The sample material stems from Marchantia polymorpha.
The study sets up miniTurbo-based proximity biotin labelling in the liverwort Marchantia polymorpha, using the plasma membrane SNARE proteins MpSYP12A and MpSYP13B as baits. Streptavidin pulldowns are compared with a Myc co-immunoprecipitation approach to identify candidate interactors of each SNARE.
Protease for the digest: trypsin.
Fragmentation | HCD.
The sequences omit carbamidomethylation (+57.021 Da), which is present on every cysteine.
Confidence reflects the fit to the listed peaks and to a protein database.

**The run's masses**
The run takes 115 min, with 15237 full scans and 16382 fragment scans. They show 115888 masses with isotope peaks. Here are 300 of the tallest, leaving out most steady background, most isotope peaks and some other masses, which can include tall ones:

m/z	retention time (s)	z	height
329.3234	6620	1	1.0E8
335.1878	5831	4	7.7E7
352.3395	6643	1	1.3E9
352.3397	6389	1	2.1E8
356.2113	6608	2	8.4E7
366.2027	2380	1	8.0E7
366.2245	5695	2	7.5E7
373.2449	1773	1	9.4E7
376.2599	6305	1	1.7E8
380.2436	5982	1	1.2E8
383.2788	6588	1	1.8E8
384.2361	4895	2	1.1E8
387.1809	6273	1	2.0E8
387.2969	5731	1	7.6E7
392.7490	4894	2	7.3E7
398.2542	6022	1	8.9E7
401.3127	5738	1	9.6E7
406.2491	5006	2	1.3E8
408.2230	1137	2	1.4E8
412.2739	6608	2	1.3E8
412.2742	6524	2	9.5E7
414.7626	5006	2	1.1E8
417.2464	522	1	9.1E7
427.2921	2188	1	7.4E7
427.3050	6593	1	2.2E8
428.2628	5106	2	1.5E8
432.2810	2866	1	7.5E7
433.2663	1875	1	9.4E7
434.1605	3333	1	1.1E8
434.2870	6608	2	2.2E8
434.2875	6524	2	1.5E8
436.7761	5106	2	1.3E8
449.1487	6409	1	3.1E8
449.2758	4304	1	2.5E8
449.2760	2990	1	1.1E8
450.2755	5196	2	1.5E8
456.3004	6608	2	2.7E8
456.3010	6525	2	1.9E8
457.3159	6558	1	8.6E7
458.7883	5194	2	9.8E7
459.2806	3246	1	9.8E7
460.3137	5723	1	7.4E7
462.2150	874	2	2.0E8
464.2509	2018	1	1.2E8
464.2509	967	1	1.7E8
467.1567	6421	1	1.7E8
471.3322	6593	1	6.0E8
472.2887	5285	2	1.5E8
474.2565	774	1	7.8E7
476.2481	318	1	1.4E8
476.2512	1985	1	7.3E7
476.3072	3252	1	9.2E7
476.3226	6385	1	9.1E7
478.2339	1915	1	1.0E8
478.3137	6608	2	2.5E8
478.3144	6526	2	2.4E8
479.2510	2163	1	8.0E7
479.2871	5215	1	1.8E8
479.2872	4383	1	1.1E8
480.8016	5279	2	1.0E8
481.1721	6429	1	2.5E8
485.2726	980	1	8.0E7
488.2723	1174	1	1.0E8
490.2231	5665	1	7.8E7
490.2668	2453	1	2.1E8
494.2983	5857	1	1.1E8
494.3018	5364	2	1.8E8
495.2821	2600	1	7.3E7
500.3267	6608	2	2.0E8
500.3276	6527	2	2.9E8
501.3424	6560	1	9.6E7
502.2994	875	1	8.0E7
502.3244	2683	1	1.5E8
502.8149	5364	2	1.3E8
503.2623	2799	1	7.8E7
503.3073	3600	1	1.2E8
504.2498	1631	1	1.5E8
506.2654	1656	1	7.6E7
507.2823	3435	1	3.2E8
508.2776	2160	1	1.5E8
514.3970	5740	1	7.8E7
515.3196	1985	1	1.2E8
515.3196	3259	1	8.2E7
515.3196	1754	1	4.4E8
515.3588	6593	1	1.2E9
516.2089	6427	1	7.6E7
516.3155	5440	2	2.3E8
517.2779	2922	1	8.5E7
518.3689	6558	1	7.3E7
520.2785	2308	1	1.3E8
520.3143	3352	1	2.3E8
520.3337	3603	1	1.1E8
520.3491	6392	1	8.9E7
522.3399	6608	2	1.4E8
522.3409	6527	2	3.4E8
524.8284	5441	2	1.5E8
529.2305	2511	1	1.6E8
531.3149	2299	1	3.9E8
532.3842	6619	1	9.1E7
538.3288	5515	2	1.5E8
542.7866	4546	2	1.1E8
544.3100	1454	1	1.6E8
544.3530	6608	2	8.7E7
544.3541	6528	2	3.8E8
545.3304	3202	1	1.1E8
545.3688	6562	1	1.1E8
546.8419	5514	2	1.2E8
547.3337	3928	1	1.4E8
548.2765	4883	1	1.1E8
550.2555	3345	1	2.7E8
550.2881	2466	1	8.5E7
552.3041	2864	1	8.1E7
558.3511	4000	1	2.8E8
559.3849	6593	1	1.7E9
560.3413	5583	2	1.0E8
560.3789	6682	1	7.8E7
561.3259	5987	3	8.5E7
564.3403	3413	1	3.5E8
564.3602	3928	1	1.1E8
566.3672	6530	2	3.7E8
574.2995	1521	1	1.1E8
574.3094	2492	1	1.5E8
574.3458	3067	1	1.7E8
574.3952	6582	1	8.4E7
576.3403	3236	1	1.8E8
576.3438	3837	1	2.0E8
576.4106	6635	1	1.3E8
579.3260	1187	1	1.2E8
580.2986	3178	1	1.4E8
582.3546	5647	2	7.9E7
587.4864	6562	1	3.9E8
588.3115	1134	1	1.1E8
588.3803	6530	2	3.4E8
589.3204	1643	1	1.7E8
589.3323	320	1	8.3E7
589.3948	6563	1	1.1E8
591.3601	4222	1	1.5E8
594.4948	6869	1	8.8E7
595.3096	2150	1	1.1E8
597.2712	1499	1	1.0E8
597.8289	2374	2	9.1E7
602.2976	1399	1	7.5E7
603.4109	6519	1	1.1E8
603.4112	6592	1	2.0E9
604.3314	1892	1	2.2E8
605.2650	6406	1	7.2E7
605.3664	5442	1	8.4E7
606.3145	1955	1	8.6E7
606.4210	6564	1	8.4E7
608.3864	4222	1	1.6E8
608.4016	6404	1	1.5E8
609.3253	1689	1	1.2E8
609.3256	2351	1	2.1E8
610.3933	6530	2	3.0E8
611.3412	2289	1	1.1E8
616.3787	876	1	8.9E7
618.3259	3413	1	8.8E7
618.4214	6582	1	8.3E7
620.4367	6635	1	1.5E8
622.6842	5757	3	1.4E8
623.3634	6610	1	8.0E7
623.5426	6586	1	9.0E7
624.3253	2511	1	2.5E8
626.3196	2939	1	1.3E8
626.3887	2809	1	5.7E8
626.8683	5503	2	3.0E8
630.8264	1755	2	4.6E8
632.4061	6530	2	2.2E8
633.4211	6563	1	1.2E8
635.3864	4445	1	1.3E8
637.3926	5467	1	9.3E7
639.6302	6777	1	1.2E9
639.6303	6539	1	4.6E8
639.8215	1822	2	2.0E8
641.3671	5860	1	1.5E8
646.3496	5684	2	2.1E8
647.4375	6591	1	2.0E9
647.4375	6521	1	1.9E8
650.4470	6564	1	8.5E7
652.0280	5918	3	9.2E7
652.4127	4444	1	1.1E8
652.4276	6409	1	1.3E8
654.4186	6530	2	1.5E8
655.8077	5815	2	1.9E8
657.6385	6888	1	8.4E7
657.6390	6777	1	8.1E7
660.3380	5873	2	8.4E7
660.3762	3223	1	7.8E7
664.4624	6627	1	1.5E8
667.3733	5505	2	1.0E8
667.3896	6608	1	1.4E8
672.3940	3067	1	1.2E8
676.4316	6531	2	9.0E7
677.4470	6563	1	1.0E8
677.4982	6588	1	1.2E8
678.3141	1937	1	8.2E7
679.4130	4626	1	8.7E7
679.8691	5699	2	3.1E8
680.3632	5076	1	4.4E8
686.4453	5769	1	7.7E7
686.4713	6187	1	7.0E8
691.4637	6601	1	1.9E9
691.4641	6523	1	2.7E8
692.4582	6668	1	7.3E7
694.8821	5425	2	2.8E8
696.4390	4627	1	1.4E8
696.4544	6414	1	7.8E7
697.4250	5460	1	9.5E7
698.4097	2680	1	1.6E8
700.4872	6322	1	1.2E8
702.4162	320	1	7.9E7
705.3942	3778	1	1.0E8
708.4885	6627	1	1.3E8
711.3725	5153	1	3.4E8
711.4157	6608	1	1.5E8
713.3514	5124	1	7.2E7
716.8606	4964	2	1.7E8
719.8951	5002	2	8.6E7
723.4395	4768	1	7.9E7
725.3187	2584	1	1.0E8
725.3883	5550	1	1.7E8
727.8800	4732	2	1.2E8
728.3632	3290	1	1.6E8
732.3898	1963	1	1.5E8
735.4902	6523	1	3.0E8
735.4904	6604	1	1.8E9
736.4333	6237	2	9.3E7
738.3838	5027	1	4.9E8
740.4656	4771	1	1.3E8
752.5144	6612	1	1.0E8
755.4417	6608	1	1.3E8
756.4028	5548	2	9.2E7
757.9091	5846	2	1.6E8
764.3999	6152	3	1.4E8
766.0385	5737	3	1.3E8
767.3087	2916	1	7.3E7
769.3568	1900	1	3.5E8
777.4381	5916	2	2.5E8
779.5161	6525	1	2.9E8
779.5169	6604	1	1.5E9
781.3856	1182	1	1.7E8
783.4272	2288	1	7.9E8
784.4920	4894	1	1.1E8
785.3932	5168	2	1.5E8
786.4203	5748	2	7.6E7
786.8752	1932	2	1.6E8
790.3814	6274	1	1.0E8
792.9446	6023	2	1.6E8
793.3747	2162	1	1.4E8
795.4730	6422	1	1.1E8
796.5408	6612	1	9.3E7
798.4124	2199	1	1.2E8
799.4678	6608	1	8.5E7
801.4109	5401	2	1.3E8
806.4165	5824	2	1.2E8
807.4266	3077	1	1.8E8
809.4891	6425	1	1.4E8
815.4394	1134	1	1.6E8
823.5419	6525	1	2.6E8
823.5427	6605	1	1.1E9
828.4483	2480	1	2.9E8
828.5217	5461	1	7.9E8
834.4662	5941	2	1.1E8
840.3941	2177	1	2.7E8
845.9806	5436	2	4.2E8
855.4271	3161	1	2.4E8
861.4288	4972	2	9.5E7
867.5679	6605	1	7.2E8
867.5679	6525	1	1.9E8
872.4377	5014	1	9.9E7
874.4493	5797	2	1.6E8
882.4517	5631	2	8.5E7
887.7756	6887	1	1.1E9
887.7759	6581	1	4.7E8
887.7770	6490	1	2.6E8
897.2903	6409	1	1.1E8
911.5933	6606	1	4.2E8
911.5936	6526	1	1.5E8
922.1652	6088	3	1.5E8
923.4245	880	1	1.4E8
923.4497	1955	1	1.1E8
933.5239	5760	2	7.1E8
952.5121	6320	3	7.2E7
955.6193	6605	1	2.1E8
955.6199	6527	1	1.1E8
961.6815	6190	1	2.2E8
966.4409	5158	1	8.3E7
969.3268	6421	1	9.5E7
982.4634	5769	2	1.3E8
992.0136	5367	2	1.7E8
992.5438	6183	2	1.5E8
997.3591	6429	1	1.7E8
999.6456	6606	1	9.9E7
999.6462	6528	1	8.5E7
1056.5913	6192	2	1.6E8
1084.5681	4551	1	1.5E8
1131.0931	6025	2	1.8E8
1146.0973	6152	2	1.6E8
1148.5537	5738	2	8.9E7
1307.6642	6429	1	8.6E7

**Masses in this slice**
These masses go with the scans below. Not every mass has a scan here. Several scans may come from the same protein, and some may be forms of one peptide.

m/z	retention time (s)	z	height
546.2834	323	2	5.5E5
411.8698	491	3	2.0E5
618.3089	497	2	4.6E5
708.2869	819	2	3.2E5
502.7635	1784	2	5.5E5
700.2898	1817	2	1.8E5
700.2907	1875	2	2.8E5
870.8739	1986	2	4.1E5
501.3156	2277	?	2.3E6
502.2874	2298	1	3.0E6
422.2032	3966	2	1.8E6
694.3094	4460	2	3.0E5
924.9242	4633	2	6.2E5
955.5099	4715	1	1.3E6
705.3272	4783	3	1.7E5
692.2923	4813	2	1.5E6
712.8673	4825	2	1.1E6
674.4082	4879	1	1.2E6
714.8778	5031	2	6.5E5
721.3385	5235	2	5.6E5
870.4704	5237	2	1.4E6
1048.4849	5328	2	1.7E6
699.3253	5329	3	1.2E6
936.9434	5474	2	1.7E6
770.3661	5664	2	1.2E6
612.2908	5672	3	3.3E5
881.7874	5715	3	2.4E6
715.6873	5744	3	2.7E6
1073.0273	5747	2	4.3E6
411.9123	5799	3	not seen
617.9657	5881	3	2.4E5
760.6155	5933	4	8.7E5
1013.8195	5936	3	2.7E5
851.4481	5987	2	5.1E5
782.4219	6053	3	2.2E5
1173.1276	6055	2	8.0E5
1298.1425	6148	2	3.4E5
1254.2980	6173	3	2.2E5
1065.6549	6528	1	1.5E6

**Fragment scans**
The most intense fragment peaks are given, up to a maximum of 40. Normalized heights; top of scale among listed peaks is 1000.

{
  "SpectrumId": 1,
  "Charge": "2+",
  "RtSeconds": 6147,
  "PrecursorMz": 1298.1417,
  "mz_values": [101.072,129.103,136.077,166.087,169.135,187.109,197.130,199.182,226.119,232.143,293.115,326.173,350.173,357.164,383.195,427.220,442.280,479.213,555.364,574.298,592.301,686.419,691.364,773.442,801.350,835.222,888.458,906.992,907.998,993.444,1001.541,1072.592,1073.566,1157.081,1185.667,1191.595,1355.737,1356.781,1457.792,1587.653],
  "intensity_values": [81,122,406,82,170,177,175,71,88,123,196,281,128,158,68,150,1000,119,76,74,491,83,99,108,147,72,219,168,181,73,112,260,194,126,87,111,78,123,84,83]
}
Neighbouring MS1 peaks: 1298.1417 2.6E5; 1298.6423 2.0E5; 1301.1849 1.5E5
ID: VPLDLSTPDAFDNNYYTNLPIGR
Probability: 0.50
Other candidates: none
Protein: Peroxidase (AXG93_1713s1000, A0A176VQW6), if the peptide is right
What each peak is: y4 = 442.28 | immonium Y = 136.08 | int. PLD = 326.17 | b2 = 197.13 | a2 = 169.14 | y2 = 232.14 | y5 = 555.36

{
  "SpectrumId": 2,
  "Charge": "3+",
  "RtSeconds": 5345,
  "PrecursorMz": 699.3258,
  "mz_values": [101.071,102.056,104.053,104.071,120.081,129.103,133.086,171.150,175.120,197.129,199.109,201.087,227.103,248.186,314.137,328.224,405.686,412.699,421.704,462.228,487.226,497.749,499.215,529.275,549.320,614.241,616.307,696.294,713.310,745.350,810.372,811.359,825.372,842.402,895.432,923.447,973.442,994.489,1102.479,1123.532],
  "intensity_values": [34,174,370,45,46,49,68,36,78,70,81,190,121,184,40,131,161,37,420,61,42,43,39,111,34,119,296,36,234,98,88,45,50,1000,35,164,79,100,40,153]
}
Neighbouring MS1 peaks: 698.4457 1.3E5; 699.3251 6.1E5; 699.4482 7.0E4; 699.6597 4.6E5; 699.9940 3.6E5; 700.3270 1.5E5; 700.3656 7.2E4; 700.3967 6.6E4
ID: VPSADQDPLAEMPESPQER
Probability: 0.98
Other candidates: none
Protein: Uncharacterized protein (Mp_1g22270, A0AAF6AT26)
What each peak is: y7 = 842.40 | y7++ = 421.70 | immonium M = 104.05 | y5 = 616.31 | b7 = 713.31 | int. AE = 201.09 | immonium E = 102.06 | b9 = 923.45 | b11 = 1123.53 | int. PE = 227.10 | int. PSADQD = 614.24 | y4 = 529.28 | b10 = 994.49 | y6 = 745.35 | b8 = 810.37 | int. PE-CO = 199.11 | y8 = 973.44 | y1 = 175.12 | b2 = 197.13 | y7-NH3 = 825.37 | y8++ = 487.23 | y9 = 1102.48 | int. PES = 314.14 | int. PSADQ = 499.22 | y7-H2O++ = 412.70 | b7-NH3 = 696.29 | immonium Q = 101.07

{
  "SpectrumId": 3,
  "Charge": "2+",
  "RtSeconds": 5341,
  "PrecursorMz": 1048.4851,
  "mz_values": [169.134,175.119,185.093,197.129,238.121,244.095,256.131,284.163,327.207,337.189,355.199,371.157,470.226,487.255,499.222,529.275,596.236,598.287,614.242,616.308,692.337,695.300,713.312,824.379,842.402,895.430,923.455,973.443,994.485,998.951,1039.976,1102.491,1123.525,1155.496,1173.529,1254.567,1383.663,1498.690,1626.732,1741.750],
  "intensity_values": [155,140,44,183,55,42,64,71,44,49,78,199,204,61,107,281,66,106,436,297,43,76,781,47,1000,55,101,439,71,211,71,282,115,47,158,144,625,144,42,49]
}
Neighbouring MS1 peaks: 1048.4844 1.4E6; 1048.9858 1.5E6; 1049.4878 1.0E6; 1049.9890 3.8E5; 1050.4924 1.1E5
The same neutral mass as scan 2, at another charge and at about the same time. The peaks in common include scan 2's b10, b11, y1, y4, y5, y7, y8 and y9.
ID: VPSADQDPLAEMPESPQER
Probability: 0.99
Other candidates: none
Protein: Uncharacterized protein (Mp_1g22270, A0AAF6AT26)
What each peak is: y7 = 842.40 | b7 = 713.31 | y12 = 1383.66 | y8 = 973.44 | int. PSADQD = 614.24 | y5 = 616.31 | y9 = 1102.49 | y4 = 529.28 | y18++ = 998.95 | b5 = 470.23 | int. PSAD = 371.16 | b2 = 197.13 | y10 = 1173.53 | a2 = 169.13 | y13 = 1498.69 | b12 = 1254.57 | y1 = 175.12 | b11 = 1123.53 | b6 = 598.29 | b9 = 923.46 | b4 = 355.20 | b7-H2O = 695.30 | b10 = 994.49 | prec-NH3++ = 1039.98 | b3 = 284.16 | int. PSA = 256.13 | int. PSA-H2O = 238.12 | b4-H2O = 337.19 | int. PS = 185.09 | y12++ = 692.34 | y14 = 1626.73 | int. DQ = 244.10

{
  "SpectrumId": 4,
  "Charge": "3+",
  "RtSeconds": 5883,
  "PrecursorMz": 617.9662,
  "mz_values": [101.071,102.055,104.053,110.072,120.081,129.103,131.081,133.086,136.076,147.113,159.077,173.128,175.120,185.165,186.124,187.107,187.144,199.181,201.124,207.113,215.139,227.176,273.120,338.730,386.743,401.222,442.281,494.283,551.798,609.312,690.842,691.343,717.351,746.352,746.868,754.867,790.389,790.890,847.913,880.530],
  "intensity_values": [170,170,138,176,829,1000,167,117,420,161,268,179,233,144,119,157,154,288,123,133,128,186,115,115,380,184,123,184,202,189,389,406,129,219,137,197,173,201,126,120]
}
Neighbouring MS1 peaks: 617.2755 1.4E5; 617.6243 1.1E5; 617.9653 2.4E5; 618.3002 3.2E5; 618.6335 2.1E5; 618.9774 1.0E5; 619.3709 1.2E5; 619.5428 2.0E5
ID: ASNAQYDDSDILDRLR
Probability: 0.99
Other candidates: none
Protein: Uncharacterized protein (AXG93_3818s1140, A0A176VK20)
What each peak is: immonium Y = 136.08 | y11++ isotope = 691.34 | y11++ = 690.84 | b2 = 159.08 | y1 = 175.12 | y9++ = 551.80 | y13++ isotope = 790.89 | y12++ = 754.87 | y10++ = 609.31 | y8++ = 494.28 | y13++ = 790.39 | immonium Q = 101.07 | a2 = 131.08 | b3 = 273.12

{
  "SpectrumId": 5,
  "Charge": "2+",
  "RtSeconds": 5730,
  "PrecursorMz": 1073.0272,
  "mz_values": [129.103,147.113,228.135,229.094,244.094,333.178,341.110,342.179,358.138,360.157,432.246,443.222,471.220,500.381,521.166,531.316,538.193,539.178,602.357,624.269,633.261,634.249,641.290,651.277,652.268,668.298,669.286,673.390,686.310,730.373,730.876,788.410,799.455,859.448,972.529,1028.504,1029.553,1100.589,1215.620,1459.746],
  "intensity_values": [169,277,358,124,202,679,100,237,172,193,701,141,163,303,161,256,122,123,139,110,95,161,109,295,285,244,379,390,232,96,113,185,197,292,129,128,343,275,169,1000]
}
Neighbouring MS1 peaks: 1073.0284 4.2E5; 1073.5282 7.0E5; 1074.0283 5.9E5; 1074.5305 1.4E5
ID: LNNEGGTPFDAGLADAAVVGEK
Probability: 0.99
Other candidates: none
Protein: Uncharacterized protein (Mp_1g22270, A0AAF6AT26)
What each peak is: y15 = 1459.75 | y4 = 432.25 | y3 = 333.18 | y7 = 673.39 | b7-NH3 = 669.29 | b2 = 228.14 | y11 = 1029.55 | y9 = 859.45 | y1 = 147.11 | y12 = 1100.59 | y5 = 531.32 | b7-H2O = 668.30 | b3 = 342.18 | b7 = 686.31 | int. NE = 244.09 | int. PFD = 360.16 | y8 = 788.41 | int. NNE = 358.14 | y13 = 1215.62 | y1-H2O = 129.10 | b4 = 471.22 | a4 = 443.22 | y6 = 602.36 | y10 = 972.53 | int. NN = 229.09 | y15++ isotope = 730.88 | y15++ = 730.37

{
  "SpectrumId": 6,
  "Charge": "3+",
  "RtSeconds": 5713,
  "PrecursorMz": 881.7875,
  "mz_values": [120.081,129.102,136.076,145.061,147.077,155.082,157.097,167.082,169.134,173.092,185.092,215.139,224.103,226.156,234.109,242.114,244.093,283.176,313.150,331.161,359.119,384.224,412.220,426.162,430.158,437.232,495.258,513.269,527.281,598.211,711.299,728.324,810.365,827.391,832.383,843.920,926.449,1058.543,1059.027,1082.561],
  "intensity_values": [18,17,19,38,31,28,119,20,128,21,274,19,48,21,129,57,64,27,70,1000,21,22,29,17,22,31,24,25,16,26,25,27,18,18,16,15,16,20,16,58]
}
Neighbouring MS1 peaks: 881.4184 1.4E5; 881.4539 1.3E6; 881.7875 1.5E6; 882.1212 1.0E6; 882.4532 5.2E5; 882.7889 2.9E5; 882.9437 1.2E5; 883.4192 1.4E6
ID: none found

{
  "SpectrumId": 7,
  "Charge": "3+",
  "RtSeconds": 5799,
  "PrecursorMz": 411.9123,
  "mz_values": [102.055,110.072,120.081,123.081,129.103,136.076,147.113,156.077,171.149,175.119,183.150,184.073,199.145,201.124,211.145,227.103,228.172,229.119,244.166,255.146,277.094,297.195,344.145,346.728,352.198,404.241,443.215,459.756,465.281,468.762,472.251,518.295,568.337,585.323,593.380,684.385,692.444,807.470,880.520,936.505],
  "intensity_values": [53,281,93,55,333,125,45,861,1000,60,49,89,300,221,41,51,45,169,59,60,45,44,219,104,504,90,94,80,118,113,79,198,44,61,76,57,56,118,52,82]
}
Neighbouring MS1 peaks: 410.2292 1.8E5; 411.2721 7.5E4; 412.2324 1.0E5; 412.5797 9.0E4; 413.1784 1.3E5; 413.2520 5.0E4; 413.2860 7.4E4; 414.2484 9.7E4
ID: VVVEDVKIPVH
Probability: 0.99
Other candidates: none
Protein: Uncharacterized protein (Mp_1g22270, A0AAF6AT26)
What each peak is: a2 = 171.15 | y1 = 156.08 | y3 = 352.20 | b2 = 199.15 | immonium H = 110.07 | int. VE-CO = 201.12 | int. VED = 344.15 | y9++ = 518.30 | int. VE = 229.12 | y7 = 807.47 | y4 = 465.28 | y8++ = 468.76 | y6++ = 346.73 | int. VVED = 443.22 | y7++ = 404.24 | y8 = 936.51 | y8-H2O++ = 459.76 | y5 = 593.38 | y2 = 255.15 | y6 = 692.44 | immonium E = 102.06 | int. IP-CO = 183.15 | int. VK = 228.17 | y5++ = 297.20 | int. IP = 211.15

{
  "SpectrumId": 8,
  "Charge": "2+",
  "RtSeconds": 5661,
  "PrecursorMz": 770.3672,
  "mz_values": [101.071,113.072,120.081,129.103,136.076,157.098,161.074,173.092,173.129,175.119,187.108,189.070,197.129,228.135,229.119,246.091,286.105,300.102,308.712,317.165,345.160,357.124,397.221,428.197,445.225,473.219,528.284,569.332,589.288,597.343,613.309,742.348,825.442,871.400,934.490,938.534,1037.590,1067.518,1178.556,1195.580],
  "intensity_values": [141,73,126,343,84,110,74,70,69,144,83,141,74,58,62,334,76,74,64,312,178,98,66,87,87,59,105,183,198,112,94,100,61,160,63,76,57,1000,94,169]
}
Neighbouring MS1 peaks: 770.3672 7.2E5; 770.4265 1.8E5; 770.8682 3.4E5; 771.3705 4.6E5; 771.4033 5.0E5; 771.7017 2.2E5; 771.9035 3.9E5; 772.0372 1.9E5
ID: GMGVQPVEEFYQR
Probability: 0.99
Other candidates: none
Protein: EF-hand domain-containing protein (AXG93_2675s1220, A0A176VP49)
What each peak is: y8 = 1067.52 | int. GV-CO = 129.10 | b3 = 246.09 | a4 = 317.17 | y9-H2O++ = 589.29 | b4 = 345.16 | y9 = 1195.58 | y6 = 871.40 | y1 = 175.12 | b2 = 189.07 | immonium Q = 101.07 | immonium F = 120.08 | int. GV = 157.10 | y5 = 742.35 | y4 = 613.31 | y9-NH3 = 1178.56 | a5 = 445.23 | immonium Y = 136.08 | a2 = 161.07 | int. PV = 197.13 | int. VE = 229.12 | b5 = 473.22 | int. VQ = 228.14

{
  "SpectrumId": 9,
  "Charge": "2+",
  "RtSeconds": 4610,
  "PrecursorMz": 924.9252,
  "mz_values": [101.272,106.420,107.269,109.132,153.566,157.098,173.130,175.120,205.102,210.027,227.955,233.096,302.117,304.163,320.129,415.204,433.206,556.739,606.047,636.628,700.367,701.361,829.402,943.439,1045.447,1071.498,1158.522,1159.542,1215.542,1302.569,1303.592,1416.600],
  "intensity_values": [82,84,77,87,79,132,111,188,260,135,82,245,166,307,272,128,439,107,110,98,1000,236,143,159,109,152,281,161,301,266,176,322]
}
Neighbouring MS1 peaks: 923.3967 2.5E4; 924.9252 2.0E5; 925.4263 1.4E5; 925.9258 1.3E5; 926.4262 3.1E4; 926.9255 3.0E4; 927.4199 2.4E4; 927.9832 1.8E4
ID: TMSLNSGSQNEPAVEER
Probability: 0.99
Other candidates: none
Protein: Uncharacterized protein (Mp_1g22270, A0AAF6AT26)
What each peak is: y6 = 700.37 | b4 = 433.21 | y13 = 1416.60 | y2 = 304.16 | y11 = 1215.54 | y10 = 1158.52 | b3 = 320.13 | y12 = 1302.57 | a2 = 205.10 | b2 = 233.10 | y1 = 175.12 | b3-H2O = 302.12 | y8 = 943.44 | y9 = 1071.50 | y7 = 829.40 | b4-H2O = 415.20

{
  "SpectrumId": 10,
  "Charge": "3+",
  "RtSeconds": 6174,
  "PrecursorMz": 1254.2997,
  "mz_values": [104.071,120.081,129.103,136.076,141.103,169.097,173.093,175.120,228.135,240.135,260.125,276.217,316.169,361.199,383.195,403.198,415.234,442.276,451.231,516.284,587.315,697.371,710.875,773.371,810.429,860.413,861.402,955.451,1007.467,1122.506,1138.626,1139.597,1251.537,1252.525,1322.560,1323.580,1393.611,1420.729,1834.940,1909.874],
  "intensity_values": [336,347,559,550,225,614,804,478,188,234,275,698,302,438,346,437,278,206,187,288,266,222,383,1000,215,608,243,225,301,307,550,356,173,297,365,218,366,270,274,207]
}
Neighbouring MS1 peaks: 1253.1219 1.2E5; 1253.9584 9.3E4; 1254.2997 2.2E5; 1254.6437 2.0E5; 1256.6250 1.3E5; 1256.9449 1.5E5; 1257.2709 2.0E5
ID: no reliable match

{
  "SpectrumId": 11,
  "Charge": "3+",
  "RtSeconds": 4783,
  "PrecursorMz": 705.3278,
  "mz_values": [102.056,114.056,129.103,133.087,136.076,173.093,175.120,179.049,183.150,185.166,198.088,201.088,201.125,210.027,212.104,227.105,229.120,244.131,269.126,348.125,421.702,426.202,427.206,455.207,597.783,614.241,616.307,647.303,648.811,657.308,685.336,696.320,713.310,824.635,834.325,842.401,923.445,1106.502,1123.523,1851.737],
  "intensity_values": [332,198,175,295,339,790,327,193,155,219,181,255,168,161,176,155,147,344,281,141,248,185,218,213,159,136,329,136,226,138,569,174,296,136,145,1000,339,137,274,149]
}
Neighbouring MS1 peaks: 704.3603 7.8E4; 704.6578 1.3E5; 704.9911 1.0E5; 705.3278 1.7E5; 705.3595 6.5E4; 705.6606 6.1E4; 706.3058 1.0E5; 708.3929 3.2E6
ID: VPSADQDPLAEM[Oxidation]PESPQER with an M+2 precursor
Probability: 0.85
Other candidates: none
Protein: Uncharacterized protein (Mp_1g22270, A0AAF6AT26)
What each peak is: y7 = 842.40 | b9 = 923.45 | immonium E = 102.06 | y5 = 616.31 | y1 = 175.12 | b7 = 713.31 | b11 = 1123.52 | y7++ = 421.70 | int. AEM[Oxidation] = 348.13 | b11-NH3 = 1106.50 | int. PSADQD = 614.24

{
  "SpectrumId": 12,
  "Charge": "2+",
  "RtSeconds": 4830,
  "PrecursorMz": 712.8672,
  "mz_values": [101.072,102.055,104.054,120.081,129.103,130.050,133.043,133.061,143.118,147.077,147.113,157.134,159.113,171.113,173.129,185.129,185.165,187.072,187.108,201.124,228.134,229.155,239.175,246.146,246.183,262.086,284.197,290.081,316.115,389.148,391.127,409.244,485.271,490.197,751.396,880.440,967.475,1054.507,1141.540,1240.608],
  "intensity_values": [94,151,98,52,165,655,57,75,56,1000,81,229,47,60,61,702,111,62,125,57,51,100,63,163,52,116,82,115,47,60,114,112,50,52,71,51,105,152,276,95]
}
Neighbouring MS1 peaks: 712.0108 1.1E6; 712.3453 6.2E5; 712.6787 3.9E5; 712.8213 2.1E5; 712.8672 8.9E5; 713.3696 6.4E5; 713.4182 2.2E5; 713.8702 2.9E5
ID: IAVSSSEDQVYVK
Probability: 0.99
Other candidates: none
Protein: OVATE domain-containing protein (AXG93_333s1090, A0A176VRN0)
What each peak is: b2 = 185.13 | y10 = 1141.54 | a2 = 157.13 | y1-H2O = 129.10 | y9 = 1054.51 | immonium E = 102.06 | y3 = 409.24 | y8 = 967.48 | y2-NH3 = 229.16 | y11 = 1240.61 | immonium Q = 101.07 | b3 = 284.20 | y1 = 147.11 | y6 = 751.40 | y2 = 246.18 | y7 = 880.44

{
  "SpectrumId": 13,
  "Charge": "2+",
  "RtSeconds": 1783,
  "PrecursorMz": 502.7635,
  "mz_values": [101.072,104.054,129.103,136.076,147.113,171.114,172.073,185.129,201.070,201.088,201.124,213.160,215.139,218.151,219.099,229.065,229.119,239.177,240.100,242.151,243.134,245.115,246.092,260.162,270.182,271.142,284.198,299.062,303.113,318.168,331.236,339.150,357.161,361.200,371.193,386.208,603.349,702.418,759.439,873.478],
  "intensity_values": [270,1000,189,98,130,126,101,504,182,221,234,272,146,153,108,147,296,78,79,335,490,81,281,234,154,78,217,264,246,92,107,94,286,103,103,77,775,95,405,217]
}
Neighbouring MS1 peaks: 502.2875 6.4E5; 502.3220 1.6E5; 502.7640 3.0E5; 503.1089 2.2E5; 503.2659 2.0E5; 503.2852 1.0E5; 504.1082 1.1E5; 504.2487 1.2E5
ID: MNGVGSQLAK
Probability: 0.99
Other candidates: none
Protein: Uncharacterized protein (Mp_1g22270, A0AAF6AT26)
What each peak is: immonium M = 104.05 | y6 = 603.35 | int. LA = 185.13 | y8 = 759.44 | int. QL = 242.15 | b2 = 246.09 | immonium Q = 101.07 | b3 = 303.11 | y2-NH3 = 201.12 | y9 = 873.48 | y1-H2O = 129.10 | y2 = 218.15 | b2-NH3 = 229.07 | y1 = 147.11 | y3 = 331.24 | int. NG = 172.07 | y7 = 702.42 | int. NGV = 271.14 | int. GSQL = 386.21

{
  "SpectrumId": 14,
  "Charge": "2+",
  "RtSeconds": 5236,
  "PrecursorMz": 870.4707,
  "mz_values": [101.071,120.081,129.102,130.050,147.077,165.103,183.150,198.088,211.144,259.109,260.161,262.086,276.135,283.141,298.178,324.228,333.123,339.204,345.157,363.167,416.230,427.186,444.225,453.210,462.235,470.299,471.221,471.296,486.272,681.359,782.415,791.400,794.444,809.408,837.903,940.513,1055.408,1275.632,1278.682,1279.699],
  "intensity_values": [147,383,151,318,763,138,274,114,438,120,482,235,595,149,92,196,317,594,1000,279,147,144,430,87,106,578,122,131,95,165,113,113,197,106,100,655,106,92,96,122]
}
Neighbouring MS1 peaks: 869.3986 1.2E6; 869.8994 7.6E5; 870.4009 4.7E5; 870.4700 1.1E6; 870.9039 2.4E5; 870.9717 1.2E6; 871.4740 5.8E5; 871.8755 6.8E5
ID: FQSVPIQPGQTSPLLQ
Probability: 0.90
Other candidates: none
Protein: Clathrin heavy chain (AXG93_2402s1260, A0A176VTJ1)
What each peak is: b3-H2O = 345.16 | y1 = 147.08 | y9 = 940.51 | b2 = 276.14 | int. PIQ = 339.20 | y4 = 470.30 | y2 = 260.16 | int. PI = 211.14 | b4-H2O = 444.23 | immonium F = 120.08 | y1-NH3 = 130.05 | b3 = 363.17 | int. PI-CO = 183.15 | int. PLL = 324.23 | int. QPG = 283.14 | immonium Q = 101.07 | int. PGQTS = 471.22 | b2-NH3 = 259.11 | b7-H2O = 782.42 | b4 = 462.24 | int. SPL = 298.18

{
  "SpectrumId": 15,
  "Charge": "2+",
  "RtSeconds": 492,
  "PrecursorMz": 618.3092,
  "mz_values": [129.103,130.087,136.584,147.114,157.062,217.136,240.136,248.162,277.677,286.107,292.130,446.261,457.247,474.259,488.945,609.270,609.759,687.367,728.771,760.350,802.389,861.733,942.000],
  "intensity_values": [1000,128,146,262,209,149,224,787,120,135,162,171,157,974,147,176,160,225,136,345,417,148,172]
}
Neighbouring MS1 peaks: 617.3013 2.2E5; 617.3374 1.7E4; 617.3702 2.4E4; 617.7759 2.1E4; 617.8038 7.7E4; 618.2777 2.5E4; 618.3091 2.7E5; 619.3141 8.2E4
ID: SSEKDGGVPETK with an M+2 precursor
Probability: 0.85
Other candidates: none
Protein: Uncharacterized protein (Mp_1g22270, A0AAF6AT26)
What each peak is: y1-H2O = 129.10 | y4 = 474.26 | y2 = 248.16 | y8 = 802.39 | b8 = 760.35 | y1 = 147.11 | y7 = 687.37 | b2-H2O = 157.06 | b3-H2O = 286.11 | y1-NH3 = 130.09

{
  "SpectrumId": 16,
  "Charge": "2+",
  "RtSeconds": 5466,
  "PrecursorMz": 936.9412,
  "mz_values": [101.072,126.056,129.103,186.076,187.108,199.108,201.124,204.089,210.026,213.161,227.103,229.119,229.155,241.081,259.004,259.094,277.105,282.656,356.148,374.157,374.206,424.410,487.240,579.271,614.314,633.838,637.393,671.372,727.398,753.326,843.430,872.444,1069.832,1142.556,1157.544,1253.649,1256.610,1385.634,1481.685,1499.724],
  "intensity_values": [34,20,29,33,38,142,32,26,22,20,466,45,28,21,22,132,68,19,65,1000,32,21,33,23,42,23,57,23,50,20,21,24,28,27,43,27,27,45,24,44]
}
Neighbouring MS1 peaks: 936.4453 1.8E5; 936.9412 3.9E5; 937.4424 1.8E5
ID: DLQKEIDEGEVEIPEE with an M+1 precursor
Probability: 0.99
Other candidates: none
Protein: Anaphase-promoting complex subunit 5 (AXG93_3960s1470, A0A176VKF9)
What each peak is: y3 = 374.16 | int. PE = 227.10 | int. PE-CO = 199.11 | y2-H2O = 259.09 | y2 = 277.11 | y3-H2O = 356.15 | b6 = 727.40 | b2 = 229.12 | b12 = 1385.63 | b10 = 1157.54 | b5 = 614.31 | immonium Q = 101.07 | y4 = 487.24 | a2 = 201.12 | b11 = 1256.61 | b13-NH3 = 1481.69 | b10++ = 579.27

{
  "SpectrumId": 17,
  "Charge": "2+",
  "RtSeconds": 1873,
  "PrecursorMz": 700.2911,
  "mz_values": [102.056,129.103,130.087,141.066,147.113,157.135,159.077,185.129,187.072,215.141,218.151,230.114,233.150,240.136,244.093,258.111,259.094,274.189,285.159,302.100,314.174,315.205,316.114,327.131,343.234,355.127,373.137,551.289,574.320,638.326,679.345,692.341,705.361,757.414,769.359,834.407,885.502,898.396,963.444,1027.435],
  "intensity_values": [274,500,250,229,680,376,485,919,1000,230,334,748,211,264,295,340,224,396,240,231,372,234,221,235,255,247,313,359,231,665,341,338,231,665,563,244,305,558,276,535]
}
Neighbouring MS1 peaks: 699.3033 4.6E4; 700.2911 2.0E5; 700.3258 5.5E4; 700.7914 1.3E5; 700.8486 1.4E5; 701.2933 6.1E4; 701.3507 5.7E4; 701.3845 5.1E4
ID: ADGEEEMSSM[Oxidation]VAK
Probability: 0.99
Other candidates: none
Protein: Uncharacterized protein (Mp_1g22270, A0AAF6AT26)
What each peak is: b2 = 187.07 | y1 = 147.11 | y6 = 638.33 | y7 = 769.36 | y8 = 898.40 | y9 = 1027.44 | y1-H2O = 129.10 | a2 = 159.08 | y5 = 551.29 | y2 = 218.15 | b4 = 373.14 | b3 = 244.09 | y9-CH4SO = 963.44 | immonium E = 102.06 | y1-NH3 = 130.09 | b4-H2O = 355.13 | y8-CH4SO = 834.41 | int. DGE = 302.10 | y7-CH4SO = 705.36 | y6-CH4SO = 574.32 | int. EE = 259.09 | int. GEE = 316.11

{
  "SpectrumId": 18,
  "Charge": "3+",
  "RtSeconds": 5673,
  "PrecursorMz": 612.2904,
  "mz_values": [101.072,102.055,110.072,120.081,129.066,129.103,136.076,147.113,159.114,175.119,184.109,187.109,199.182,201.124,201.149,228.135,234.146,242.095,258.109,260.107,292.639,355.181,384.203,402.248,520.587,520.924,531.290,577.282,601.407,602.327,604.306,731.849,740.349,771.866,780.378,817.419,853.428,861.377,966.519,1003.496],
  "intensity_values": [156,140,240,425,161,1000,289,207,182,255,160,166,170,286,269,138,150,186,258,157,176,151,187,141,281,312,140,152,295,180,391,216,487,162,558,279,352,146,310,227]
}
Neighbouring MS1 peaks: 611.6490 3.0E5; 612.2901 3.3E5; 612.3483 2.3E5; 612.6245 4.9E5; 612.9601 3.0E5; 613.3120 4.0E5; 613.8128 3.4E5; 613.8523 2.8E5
ID: SSTPSDEKWNTAENLR
Probability: 0.99
Other candidates: none
Protein: Uncharacterized protein (Mp_1g22270, A0AAF6AT26)
What each peak is: y13++ = 780.38 | y13+++ isotope = 520.92 | y13+++ = 520.59 | y7 = 817.42 | b3-H2O = 258.11 | y1 = 175.12 | y8 = 1003.50 | y12++ = 731.85 | y5 = 602.33 | y13-NH3++ = 771.87 | y3 = 402.25 | y4 = 531.29 | immonium E = 102.06

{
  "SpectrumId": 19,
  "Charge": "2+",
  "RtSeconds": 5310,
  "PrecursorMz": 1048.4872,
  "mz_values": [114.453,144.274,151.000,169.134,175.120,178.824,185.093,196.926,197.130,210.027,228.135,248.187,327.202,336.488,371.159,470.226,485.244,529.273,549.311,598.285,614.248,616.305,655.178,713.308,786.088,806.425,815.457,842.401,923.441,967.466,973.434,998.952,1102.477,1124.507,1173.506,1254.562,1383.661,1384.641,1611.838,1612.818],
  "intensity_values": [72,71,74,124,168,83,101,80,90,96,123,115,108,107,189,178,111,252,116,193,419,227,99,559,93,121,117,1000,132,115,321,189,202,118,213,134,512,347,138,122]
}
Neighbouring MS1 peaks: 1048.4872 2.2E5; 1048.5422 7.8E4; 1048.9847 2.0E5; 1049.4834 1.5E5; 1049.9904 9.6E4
Same precursor as scan 3. Recurring here: that scan's y4, y5, y7, y8, y9, y10, y12 and y18++.
ID: VPSADQDPLAEMPESPQER
Probability: 0.99
Other candidates: none
Protein: Uncharacterized protein (Mp_1g22270, A0AAF6AT26)
What each peak is: y7 = 842.40 | b7 = 713.31 | y12 = 1383.66 | y8 = 973.43 | y4 = 529.27 | y5 = 616.31 | y10 = 1173.51 | y9 = 1102.48 | b6 = 598.29 | y18++ = 998.95 | b5 = 470.23 | y1 = 175.12 | b12 = 1254.56 | b9 = 923.44 | a2 = 169.13 | int. PS = 185.09 | b2 = 197.13

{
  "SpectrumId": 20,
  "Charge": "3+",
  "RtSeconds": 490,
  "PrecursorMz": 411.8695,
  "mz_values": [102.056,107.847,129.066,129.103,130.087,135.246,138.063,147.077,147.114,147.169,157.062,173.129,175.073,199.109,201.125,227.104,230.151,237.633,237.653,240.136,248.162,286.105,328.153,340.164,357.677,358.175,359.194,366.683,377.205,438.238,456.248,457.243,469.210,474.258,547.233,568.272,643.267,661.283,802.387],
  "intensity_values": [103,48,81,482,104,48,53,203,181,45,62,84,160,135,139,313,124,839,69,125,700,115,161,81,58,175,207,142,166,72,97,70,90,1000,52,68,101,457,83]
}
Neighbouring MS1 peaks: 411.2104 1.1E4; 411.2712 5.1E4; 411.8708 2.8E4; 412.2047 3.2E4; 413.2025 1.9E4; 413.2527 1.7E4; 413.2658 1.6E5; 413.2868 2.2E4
ID: SSEKDGGVPETK
Probability: 0.99
Other candidates: none
Protein: Uncharacterized protein (Mp_1g22270, A0AAF6AT26)
What each peak is: y4 = 474.26 | y4++ = 237.63 | y2 = 248.16 | y1-H2O = 129.10 | b7 = 661.28 | int. PE = 227.10 | y3-H2O = 359.19 | a2 = 147.08 | y1 = 147.11 | int. KDGG = 358.18 | y3 = 377.21 | int. PET = 328.15 | b2 = 175.07 | int. PE-CO = 199.11 | y2-H2O = 230.15 | b3-H2O = 286.11 | y1-NH3 = 130.09 | immonium E = 102.06 | b7-H2O = 643.27 | y4-H2O = 456.25 | b2-H2O = 157.06

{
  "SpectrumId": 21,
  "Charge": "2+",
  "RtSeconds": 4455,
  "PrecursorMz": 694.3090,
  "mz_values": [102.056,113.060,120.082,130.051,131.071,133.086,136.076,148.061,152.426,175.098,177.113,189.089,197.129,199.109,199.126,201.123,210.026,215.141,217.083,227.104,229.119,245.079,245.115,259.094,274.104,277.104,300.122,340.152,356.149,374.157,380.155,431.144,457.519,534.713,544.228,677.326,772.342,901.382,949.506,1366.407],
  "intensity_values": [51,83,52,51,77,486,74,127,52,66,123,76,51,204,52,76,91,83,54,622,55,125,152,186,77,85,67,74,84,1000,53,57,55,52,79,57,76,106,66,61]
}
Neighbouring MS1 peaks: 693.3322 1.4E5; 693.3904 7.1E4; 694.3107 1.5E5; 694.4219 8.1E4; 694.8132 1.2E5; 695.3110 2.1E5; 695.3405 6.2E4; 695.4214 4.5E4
ID: EIDEGEVEIPEE
Probability: 0.98
Other candidates: none
Protein: Anaphase-promoting complex subunit 5 (AXG93_3960s1470, A0A176VKF9)
What each peak is: y3 = 374.16 | y2-H2O = 259.09 | y1 = 148.06 | b8 = 901.38 | y2 = 277.10 | y3-H2O = 356.15 | a2 = 215.14 | b5 = 544.23 | b7 = 772.34 | b3-H2O = 340.15 | int. DEGE = 431.14 | a1 = 102.06 | y1-H2O = 130.05

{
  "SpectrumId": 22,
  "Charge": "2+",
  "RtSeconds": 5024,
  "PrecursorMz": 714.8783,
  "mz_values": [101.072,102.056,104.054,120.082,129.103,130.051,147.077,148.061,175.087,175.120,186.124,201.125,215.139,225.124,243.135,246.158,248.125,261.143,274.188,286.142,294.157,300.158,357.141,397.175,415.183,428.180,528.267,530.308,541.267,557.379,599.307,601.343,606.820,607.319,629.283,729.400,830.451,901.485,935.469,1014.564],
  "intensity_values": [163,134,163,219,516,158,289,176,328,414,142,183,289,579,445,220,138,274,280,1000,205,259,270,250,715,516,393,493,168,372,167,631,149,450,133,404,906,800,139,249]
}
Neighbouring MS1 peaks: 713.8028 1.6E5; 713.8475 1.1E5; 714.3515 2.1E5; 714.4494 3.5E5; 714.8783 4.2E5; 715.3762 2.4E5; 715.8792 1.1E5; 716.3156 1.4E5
ID: [Acetyl]-SLGDLATQAGGGIAR
Probability: 0.99
Other candidates: none
Protein: Methyltransferase (AXG93_3005s1130, A0A176WLD1)
What each peak is: int. LGD = 286.14 | y9 = 830.45 | y10 = 901.49 | b4 = 415.18 | y7 = 601.34 | b2-H2O = 225.12 | y6 = 530.31 | b2 = 243.14 | y1 = 175.12 | y8 = 729.40 | b5 = 528.27 | a2 = 215.14 | b3 = 300.16 | b4-H2O = 397.18 | y11 = 1014.56 | y2 = 246.16 | b6 = 599.31 | immonium Q = 101.07 | b1 = 130.05 | a1 = 102.06

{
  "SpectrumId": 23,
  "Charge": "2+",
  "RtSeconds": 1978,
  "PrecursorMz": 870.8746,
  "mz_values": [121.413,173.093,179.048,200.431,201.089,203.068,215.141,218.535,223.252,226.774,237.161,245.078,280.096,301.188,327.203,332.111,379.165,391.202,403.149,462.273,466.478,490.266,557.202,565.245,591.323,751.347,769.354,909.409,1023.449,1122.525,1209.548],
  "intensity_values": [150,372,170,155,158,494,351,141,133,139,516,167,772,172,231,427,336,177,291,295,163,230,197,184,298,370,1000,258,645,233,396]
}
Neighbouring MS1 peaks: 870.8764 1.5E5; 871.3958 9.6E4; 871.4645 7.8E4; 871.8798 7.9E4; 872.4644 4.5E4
ID: SDEAESVNSSGIEDSSK
Probability: 0.99
Other candidates: none
Protein: Uncharacterized protein (Mp_1g22270, A0AAF6AT26)
What each peak is: y10 = 1023.45 | b2 = 203.07 | b3 = 332.11 | y12 = 1209.55 | b4 = 403.15 | y9 = 909.41 | y11 = 1122.53 | y5 = 565.25

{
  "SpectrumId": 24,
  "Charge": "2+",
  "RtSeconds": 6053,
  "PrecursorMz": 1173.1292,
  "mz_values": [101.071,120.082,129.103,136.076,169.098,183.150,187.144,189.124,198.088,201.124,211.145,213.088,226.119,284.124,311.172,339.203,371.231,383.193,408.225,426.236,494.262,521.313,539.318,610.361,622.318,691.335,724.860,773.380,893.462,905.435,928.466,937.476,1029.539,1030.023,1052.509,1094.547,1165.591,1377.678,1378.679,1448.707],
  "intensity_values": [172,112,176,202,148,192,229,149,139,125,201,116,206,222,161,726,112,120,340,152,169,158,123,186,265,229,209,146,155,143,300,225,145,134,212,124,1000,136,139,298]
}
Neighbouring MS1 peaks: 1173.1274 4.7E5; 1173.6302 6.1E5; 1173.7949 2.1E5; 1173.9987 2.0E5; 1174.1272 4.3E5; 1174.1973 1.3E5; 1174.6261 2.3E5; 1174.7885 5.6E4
ID: APEILDHEFLPDAPIQSIAVVA
Probability: 0.90
Other candidates: none
Protein: Uncharacterized protein (Mp_1g22270, A0AAF6AT26)
What each peak is: b10 = 1165.59 | int. PIQ = 339.20 | b17-H2O++ = 928.47 | b13 = 1448.71 | int. PDAPIQ = 622.32 | b17++ = 937.48 | int. PDA = 284.12 | b9 = 1052.51 | b13++ = 724.86 | int. PIQSIA = 610.36 | immonium Q = 101.07 | int. PDAPI = 494.26 | int. PIQS = 426.24 | y2 = 189.12 | b2 = 169.10 | b14++ = 773.38 | b19++ = 1029.54 | b8 = 905.44 | b12 isotope = 1378.68 | b12 = 1377.68 | int. PIQSI = 539.32 | int. SIAV = 371.23 | immonium F = 120.08

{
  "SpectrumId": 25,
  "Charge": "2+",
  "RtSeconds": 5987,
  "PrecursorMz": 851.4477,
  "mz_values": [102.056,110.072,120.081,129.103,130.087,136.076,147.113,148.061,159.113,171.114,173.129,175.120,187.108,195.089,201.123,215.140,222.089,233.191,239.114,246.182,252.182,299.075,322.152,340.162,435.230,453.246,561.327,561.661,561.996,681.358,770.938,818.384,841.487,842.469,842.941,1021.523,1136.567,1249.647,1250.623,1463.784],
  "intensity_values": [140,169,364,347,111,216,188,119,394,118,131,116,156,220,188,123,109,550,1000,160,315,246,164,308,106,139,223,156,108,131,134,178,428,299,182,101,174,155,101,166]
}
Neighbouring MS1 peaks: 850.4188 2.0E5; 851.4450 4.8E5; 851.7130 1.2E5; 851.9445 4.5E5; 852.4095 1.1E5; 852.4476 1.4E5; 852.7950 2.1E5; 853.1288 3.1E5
ID: THTLLDFTNGGGLEVK
Probability: 0.90
Other candidates: none
Protein: OVATE domain-containing protein (AXG93_333s1090, A0A176VRN0)
What each peak is: b2 = 239.11 | immonium F = 120.08 | y1-H2O = 129.10 | b3 = 340.16 | y1 = 147.11 | y11 = 1136.57 | immonium H = 110.07 | y14 = 1463.78 | b3-H2O = 322.15 | y2 = 246.18 | y12 = 1249.65 | immonium E = 102.06 | b4 = 453.25 | b6 = 681.36 | int. TL = 215.14 | int. GL = 171.11 | y1-NH3 = 130.09

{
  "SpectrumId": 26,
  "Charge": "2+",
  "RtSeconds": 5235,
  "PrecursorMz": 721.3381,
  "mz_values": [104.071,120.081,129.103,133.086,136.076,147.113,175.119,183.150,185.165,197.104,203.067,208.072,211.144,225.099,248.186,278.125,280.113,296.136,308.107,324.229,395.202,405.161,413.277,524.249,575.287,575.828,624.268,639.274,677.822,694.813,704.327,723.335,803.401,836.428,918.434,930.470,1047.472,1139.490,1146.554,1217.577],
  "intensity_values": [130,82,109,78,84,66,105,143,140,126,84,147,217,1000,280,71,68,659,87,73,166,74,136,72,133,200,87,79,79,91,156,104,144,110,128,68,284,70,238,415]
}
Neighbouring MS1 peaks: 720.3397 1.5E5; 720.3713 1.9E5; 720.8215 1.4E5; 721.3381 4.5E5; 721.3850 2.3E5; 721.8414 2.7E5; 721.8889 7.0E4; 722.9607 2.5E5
ID: SHAVEDVEGSAGQR
Probability: 0.99
Other candidates: none
Protein: Uncharacterized protein (Mp_1g22270, A0AAF6AT26)
What each peak is: b2 = 225.10 | b3 = 296.14 | y12 = 1217.58 | y10 = 1047.47 | b4 = 395.20 | y7 = 704.33 | y8 = 803.40 | y6 = 575.29 | y9 = 918.43 | a2 = 197.10 | y1 = 175.12 | y13++ = 677.82 | b6 = 639.27 | b5 = 524.25 | b3-H2O = 278.13 | b12 = 1139.49

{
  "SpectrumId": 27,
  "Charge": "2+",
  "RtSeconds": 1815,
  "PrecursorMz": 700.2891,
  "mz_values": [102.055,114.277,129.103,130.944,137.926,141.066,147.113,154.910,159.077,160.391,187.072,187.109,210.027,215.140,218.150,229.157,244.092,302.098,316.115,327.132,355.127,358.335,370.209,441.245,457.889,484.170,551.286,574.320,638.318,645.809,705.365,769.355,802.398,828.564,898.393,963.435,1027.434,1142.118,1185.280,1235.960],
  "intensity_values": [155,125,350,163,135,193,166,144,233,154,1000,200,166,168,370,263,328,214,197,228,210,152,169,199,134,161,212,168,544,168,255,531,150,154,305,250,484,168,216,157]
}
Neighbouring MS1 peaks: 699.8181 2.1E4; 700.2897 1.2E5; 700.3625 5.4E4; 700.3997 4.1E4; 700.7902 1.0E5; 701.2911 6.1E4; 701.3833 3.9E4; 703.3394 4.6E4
Same precursor as scan 17. Shared peaks include scan 17's b3, y1, y2, y5, y6, y7, y8 and y9.
ID: ADGEEEMSSM[Oxidation]VAK
Probability: 0.99
Other candidates: none
Protein: Uncharacterized protein (Mp_1g22270, A0AAF6AT26)
What each peak is: b2 = 187.07 | y6 = 638.32 | y7 = 769.36 | y9 = 1027.43 | y2 = 218.15 | y1-H2O = 129.10 | b3 = 244.09 | y8 = 898.39 | a2 = 159.08 | int. DGE = 302.10 | y5 = 551.29 | b4-H2O = 355.13 | int. GEE = 316.12 | y6-CH4SO = 574.32 | y1 = 147.11 | b5-H2O = 484.17 | immonium E = 102.06

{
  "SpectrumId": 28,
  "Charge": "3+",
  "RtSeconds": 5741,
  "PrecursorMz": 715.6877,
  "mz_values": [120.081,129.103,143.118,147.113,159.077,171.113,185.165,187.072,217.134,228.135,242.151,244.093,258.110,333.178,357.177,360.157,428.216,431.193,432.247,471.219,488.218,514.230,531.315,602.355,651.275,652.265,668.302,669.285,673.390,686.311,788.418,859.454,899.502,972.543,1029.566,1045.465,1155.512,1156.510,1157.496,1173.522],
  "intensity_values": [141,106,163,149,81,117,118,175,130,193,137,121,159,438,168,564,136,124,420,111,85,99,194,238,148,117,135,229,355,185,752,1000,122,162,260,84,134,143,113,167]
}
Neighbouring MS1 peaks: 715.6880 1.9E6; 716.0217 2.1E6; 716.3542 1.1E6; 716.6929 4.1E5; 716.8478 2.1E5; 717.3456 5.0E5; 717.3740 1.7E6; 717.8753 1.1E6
Same neutral mass as scan 5, in a different charge state and at about the same time. The peaks in common include scan 5's y4, y5, y6, y7, y8, y9, y10 and y11.
ID: LNNEGGTPFDAGLADAAVVGEK
Probability: 0.99
Other candidates: none
Protein: Uncharacterized protein (Mp_1g22270, A0AAF6AT26)
What each peak is: y9 = 859.45 | y8 = 788.42 | int. PFD = 360.16 | y3 = 333.18 | y4 = 432.25 | y7 = 673.39 | y11 = 1029.57 | y6 = 602.36 | b7-NH3 = 669.29 | y5 = 531.32 | b2 = 228.14 | b7 = 686.31 | int. EG = 187.07 | int. DAGL = 357.18 | b12 = 1173.52 | int. GL-CO = 143.12 | y10 = 972.54 | int. ADA = 258.11 | y1 = 147.11 | b12-H2O isotope = 1156.51 | immonium F = 120.08 | int. AGL = 242.15 | b7-H2O = 668.30 | b12-H2O = 1155.51 | int. PFDA = 431.19 | int. NE = 244.09 | int. GL = 171.11 | b4 = 471.22 | y1-H2O = 129.10 | int. PFDAG = 488.22 | b10 = 1045.47 | int. GT = 159.08

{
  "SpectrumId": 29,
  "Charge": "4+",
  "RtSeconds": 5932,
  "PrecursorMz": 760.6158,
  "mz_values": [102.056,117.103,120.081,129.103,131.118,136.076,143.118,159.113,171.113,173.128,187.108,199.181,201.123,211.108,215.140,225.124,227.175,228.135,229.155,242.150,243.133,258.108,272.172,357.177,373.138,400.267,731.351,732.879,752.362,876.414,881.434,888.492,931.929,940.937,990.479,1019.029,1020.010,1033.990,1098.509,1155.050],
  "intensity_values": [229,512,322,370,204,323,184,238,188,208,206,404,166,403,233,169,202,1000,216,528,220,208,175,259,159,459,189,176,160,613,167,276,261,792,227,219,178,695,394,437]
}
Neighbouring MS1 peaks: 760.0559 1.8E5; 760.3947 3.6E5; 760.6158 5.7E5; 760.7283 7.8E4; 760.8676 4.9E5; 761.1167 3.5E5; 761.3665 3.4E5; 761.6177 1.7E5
ID: VQESSSILESVEGDDGEKTSSFNVDKPR
Probability: 0.90
Other candidates: none
Protein: OVATE domain-containing protein (AXG93_333s1090, A0A176VRN0)
What each peak is: b2 = 228.14 | y17++ = 940.94 | y19++ = 1033.99 | y16++ = 876.41 | y3 = 400.27 | y21++ = 1155.05 | int. IL-CO = 199.18 | b2-NH3 = 211.11 | y20++ = 1098.51 | immonium F = 120.08 | y17-H2O++ = 931.93 | b3 = 357.18 | int. SV-CO = 159.11 | int. LE-CO = 215.14 | immonium E = 102.06 | y18++ = 990.48 | int. LE = 243.13 | int. QE = 258.11 | int. SI-CO = 173.13 | int. SV = 187.11 | int. IL = 227.18 | b7 = 731.35 | y13++ = 732.88 | y2 = 272.17 | int. LE-H2O = 225.12 | int. SI = 201.12

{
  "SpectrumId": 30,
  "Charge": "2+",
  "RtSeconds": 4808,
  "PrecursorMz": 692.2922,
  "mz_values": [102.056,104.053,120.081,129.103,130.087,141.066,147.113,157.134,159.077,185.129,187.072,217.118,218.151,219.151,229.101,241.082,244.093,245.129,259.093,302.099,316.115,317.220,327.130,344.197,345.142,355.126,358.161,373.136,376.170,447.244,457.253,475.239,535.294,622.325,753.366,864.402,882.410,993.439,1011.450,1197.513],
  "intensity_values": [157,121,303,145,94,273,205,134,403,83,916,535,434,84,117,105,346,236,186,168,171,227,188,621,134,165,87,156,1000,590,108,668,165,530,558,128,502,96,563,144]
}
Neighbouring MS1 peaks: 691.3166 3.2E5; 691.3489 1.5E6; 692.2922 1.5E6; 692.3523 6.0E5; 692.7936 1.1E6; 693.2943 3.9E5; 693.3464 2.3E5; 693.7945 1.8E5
Against scan 27, this peptide measures about 15.99 Da lighter. The peaks in common include scan 27's b2, b3, y1 and y2. Moved by the same mass: scan 27's y5 to 535.29, y6 to 622.33, y7 to 753.37, y8 to 882.41, y9 to 1011.45.
ID: ADGEEEMSSMVAK
Probability: 0.99
Other candidates: none
Protein: Uncharacterized protein (Mp_1g22270, A0AAF6AT26)
What each peak is: b2 = 187.07 | y9 = 1011.45 | y7 = 753.37 | y6 = 622.33 | y8 = 882.41 | y2 = 218.15 | a2 = 159.08 | b3 = 244.09 | y3 = 317.22 | y1 = 147.11 | int. EE = 259.09 | int. GEE = 316.12 | int. DGE = 302.10 | y5 = 535.29 | b4-H2O = 355.13 | immonium E = 102.06 | b4 = 373.14 | y1-H2O = 129.10 | y11 = 1197.51 | a4 = 345.14 | y8-H2O = 864.40 | immonium M = 104.05 | int. EE-H2O = 241.08 | y9-H2O = 993.44 | y1-NH3 = 130.09

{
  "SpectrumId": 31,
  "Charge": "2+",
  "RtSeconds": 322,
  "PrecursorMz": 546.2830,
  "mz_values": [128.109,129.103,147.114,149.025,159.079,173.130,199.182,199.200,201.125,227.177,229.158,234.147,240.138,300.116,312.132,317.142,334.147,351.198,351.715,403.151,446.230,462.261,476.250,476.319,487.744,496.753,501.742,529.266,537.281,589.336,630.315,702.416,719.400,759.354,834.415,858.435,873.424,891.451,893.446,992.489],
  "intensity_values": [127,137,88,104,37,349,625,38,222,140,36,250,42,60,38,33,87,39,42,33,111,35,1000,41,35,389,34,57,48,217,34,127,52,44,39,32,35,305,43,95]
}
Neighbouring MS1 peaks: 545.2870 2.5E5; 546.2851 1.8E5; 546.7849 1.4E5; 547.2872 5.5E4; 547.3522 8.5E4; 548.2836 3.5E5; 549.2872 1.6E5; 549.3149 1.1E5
ID: VTGDEKVESK
Probability: 0.99
Other candidates: none
Protein: Uncharacterized protein (Mp_1g22270, A0AAF6AT26)
What each peak is: y9++ = 496.75 | a2 = 173.13 | y8 = 891.45 | y2 = 234.15 | b2 = 201.13 | y1-H2O = 129.10 | y8++ = 446.23 | y1 = 147.11 | y6 = 719.40 | prec-H2O++ = 537.28 | b3-H2O = 240.14 | y6-H2O++ = 351.20 | int. TG = 159.08 | y9-H2O++ = 487.74 | y4 = 462.26 | b6 = 630.32 | int. TGDE = 403.15 | b8 = 858.44

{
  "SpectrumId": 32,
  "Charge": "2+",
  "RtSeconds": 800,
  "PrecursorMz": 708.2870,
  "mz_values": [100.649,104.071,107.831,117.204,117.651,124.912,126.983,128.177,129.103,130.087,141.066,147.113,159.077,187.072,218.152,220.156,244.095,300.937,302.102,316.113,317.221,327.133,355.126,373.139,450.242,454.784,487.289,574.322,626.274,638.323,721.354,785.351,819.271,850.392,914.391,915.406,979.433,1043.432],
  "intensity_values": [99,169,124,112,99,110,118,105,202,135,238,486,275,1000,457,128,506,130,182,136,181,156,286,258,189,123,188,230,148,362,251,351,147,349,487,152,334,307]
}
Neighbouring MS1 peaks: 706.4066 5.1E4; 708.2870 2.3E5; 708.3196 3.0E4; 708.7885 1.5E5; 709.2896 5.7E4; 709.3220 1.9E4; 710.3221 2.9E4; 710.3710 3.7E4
Relative to scan 17, this peptide measures about 15.99 Da heavier. Shared peaks include scan 17's b2, b3, b4, y1, y2 and y6. Moved by the same mass: that scan's y7 to 785.35, y8 to 914.39, y9 to 1043.43.
ID: ADGEEEM[Oxidation]SSM[Oxidation]VAK
Probability: 0.99
Other candidates: none
Protein: Uncharacterized protein (Mp_1g22270, A0AAF6AT26)
What each peak is: b2 = 187.07 | b3 = 244.10 | y8 = 914.39 | y1 = 147.11 | y2 = 218.15 | y6 = 638.32 | y7 = 785.35 | y9 = 1043.43 | b4-H2O = 355.13 | a2 = 159.08 | b4 = 373.14 | y6-CH4SO = 574.32 | y1-H2O = 129.10 | y5-CH4SO = 487.29 | int. DGE = 302.10 | y3 = 317.22 | int. GEE = 316.11 | y1-NH3 = 130.09

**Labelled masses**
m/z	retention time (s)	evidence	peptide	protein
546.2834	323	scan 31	VTGDEKVESK	Uncharacterized protein (A0AAF6AT26)
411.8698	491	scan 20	SSEKDGGVPETK	Uncharacterized protein (A0AAF6AT26)
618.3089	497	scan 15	SSEKDGGVPETK with an M+2 precursor	Uncharacterized protein (A0AAF6AT26)
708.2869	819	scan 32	ADGEEEM[Oxidation]SSM[Oxidation]VAK	Uncharacterized protein (A0AAF6AT26)
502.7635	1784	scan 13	MNGVGSQLAK	Uncharacterized protein (A0AAF6AT26)
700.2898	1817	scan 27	ADGEEEMSSM[Oxidation]VAK	Uncharacterized protein (A0AAF6AT26)
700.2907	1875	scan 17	ADGEEEMSSM[Oxidation]VAK	Uncharacterized protein (A0AAF6AT26)
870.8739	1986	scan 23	SDEAESVNSSGIEDSSK	Uncharacterized protein (A0AAF6AT26)
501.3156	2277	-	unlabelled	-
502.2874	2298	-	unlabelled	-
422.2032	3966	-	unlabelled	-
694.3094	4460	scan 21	EIDEGEVEIPEE	Anaphase-promoting complex subunit 5 (A0A176VKF9)
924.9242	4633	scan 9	TMSLNSGSQNEPAVEER	Uncharacterized protein (A0AAF6AT26)
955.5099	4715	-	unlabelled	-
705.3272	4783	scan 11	VPSADQDPLAEM[Oxidation]PESPQER with an M+2 precursor	Uncharacterized protein (A0AAF6AT26)
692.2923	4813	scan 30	ADGEEEMSSMVAK	Uncharacterized protein (A0AAF6AT26)
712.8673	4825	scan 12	IAVSSSEDQVYVK	OVATE domain-containing protein (A0A176VRN0)
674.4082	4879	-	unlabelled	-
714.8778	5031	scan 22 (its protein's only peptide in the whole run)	[Acetyl]-SLGDLATQAGGGIAR	Methyltransferase (A0A176WLD1) (rests on one peptide)
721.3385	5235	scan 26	SHAVEDVEGSAGQR	Uncharacterized protein (A0AAF6AT26)
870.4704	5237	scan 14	FQSVPIQPGQTSPLLQ	Clathrin heavy chain (A0A176VTJ1)
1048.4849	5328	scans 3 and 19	VPSADQDPLAEMPESPQER	Uncharacterized protein (A0AAF6AT26)
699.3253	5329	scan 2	VPSADQDPLAEMPESPQER	Uncharacterized protein (A0AAF6AT26)
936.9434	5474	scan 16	DLQKEIDEGEVEIPEE with an M+1 precursor	Anaphase-promoting complex subunit 5 (A0A176VKF9)
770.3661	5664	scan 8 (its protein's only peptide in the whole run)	GMGVQPVEEFYQR	EF-hand domain-containing protein (A0A176VP49) (rests on one peptide)
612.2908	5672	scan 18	SSTPSDEKWNTAENLR	Uncharacterized protein (A0AAF6AT26)
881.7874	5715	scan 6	unlabelled	-
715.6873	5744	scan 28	LNNEGGTPFDAGLADAAVVGEK	Uncharacterized protein (A0AAF6AT26)
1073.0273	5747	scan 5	LNNEGGTPFDAGLADAAVVGEK	Uncharacterized protein (A0AAF6AT26)
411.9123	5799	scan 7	VVVEDVKIPVH	Uncharacterized protein (A0AAF6AT26)
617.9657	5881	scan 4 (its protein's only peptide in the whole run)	ASNAQYDDSDILDRLR	Uncharacterized protein (A0A176VK20) (rests on one peptide)
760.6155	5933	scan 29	VQESSSILESVEGDDGEKTSSFNVDKPR	OVATE domain-containing protein (A0A176VRN0)
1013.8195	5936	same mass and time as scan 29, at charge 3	VQESSSILESVEGDDGEKTSSFNVDKPR	OVATE domain-containing protein (A0A176VRN0)
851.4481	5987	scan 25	THTLLDFTNGGGLEVK	OVATE domain-containing protein (A0A176VRN0)
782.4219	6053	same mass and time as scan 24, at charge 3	APEILDHEFLPDAPIQSIAVVA	Uncharacterized protein (A0AAF6AT26)
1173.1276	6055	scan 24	APEILDHEFLPDAPIQSIAVVA	Uncharacterized protein (A0AAF6AT26)
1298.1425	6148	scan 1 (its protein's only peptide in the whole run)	VPLDLSTPDAFDNNYYTNLPIGR (uncertain)	Peroxidase (A0A176VQW6), if the peptide is right (rests on one peptide)
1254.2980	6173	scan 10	unlabelled	-
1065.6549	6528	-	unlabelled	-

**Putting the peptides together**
- Scans 2, 3, 5, 7, 9, 11, 13, 15, 17, 18, 19, 20, 23, 24, 26, 27, 28, 30, 31 and 32: 12 peptides of Uncharacterized protein (Mp_1g22270, A0AAF6AT26). These scans cover residues 2128-2141, 2280-2298, 2665-2699, 2749-2765, 2813-2828, 2919-2960, 2972-2988 and 3091-3113 of its 3161 residues.
- Scans 12, 25 and 29: 3 peptides of OVATE domain-containing protein (AXG93_333s1090, A0A176VRN0). These scans cover residues 701-728, 967-982 and 988-1000 of its 1256 residues.
- Scans 16 and 21: 2 peptides of Anaphase-promoting complex subunit 5 (AXG93_3960s1470, A0A176VKF9). These scans cover residues 1102-1117 of its 1117 residues.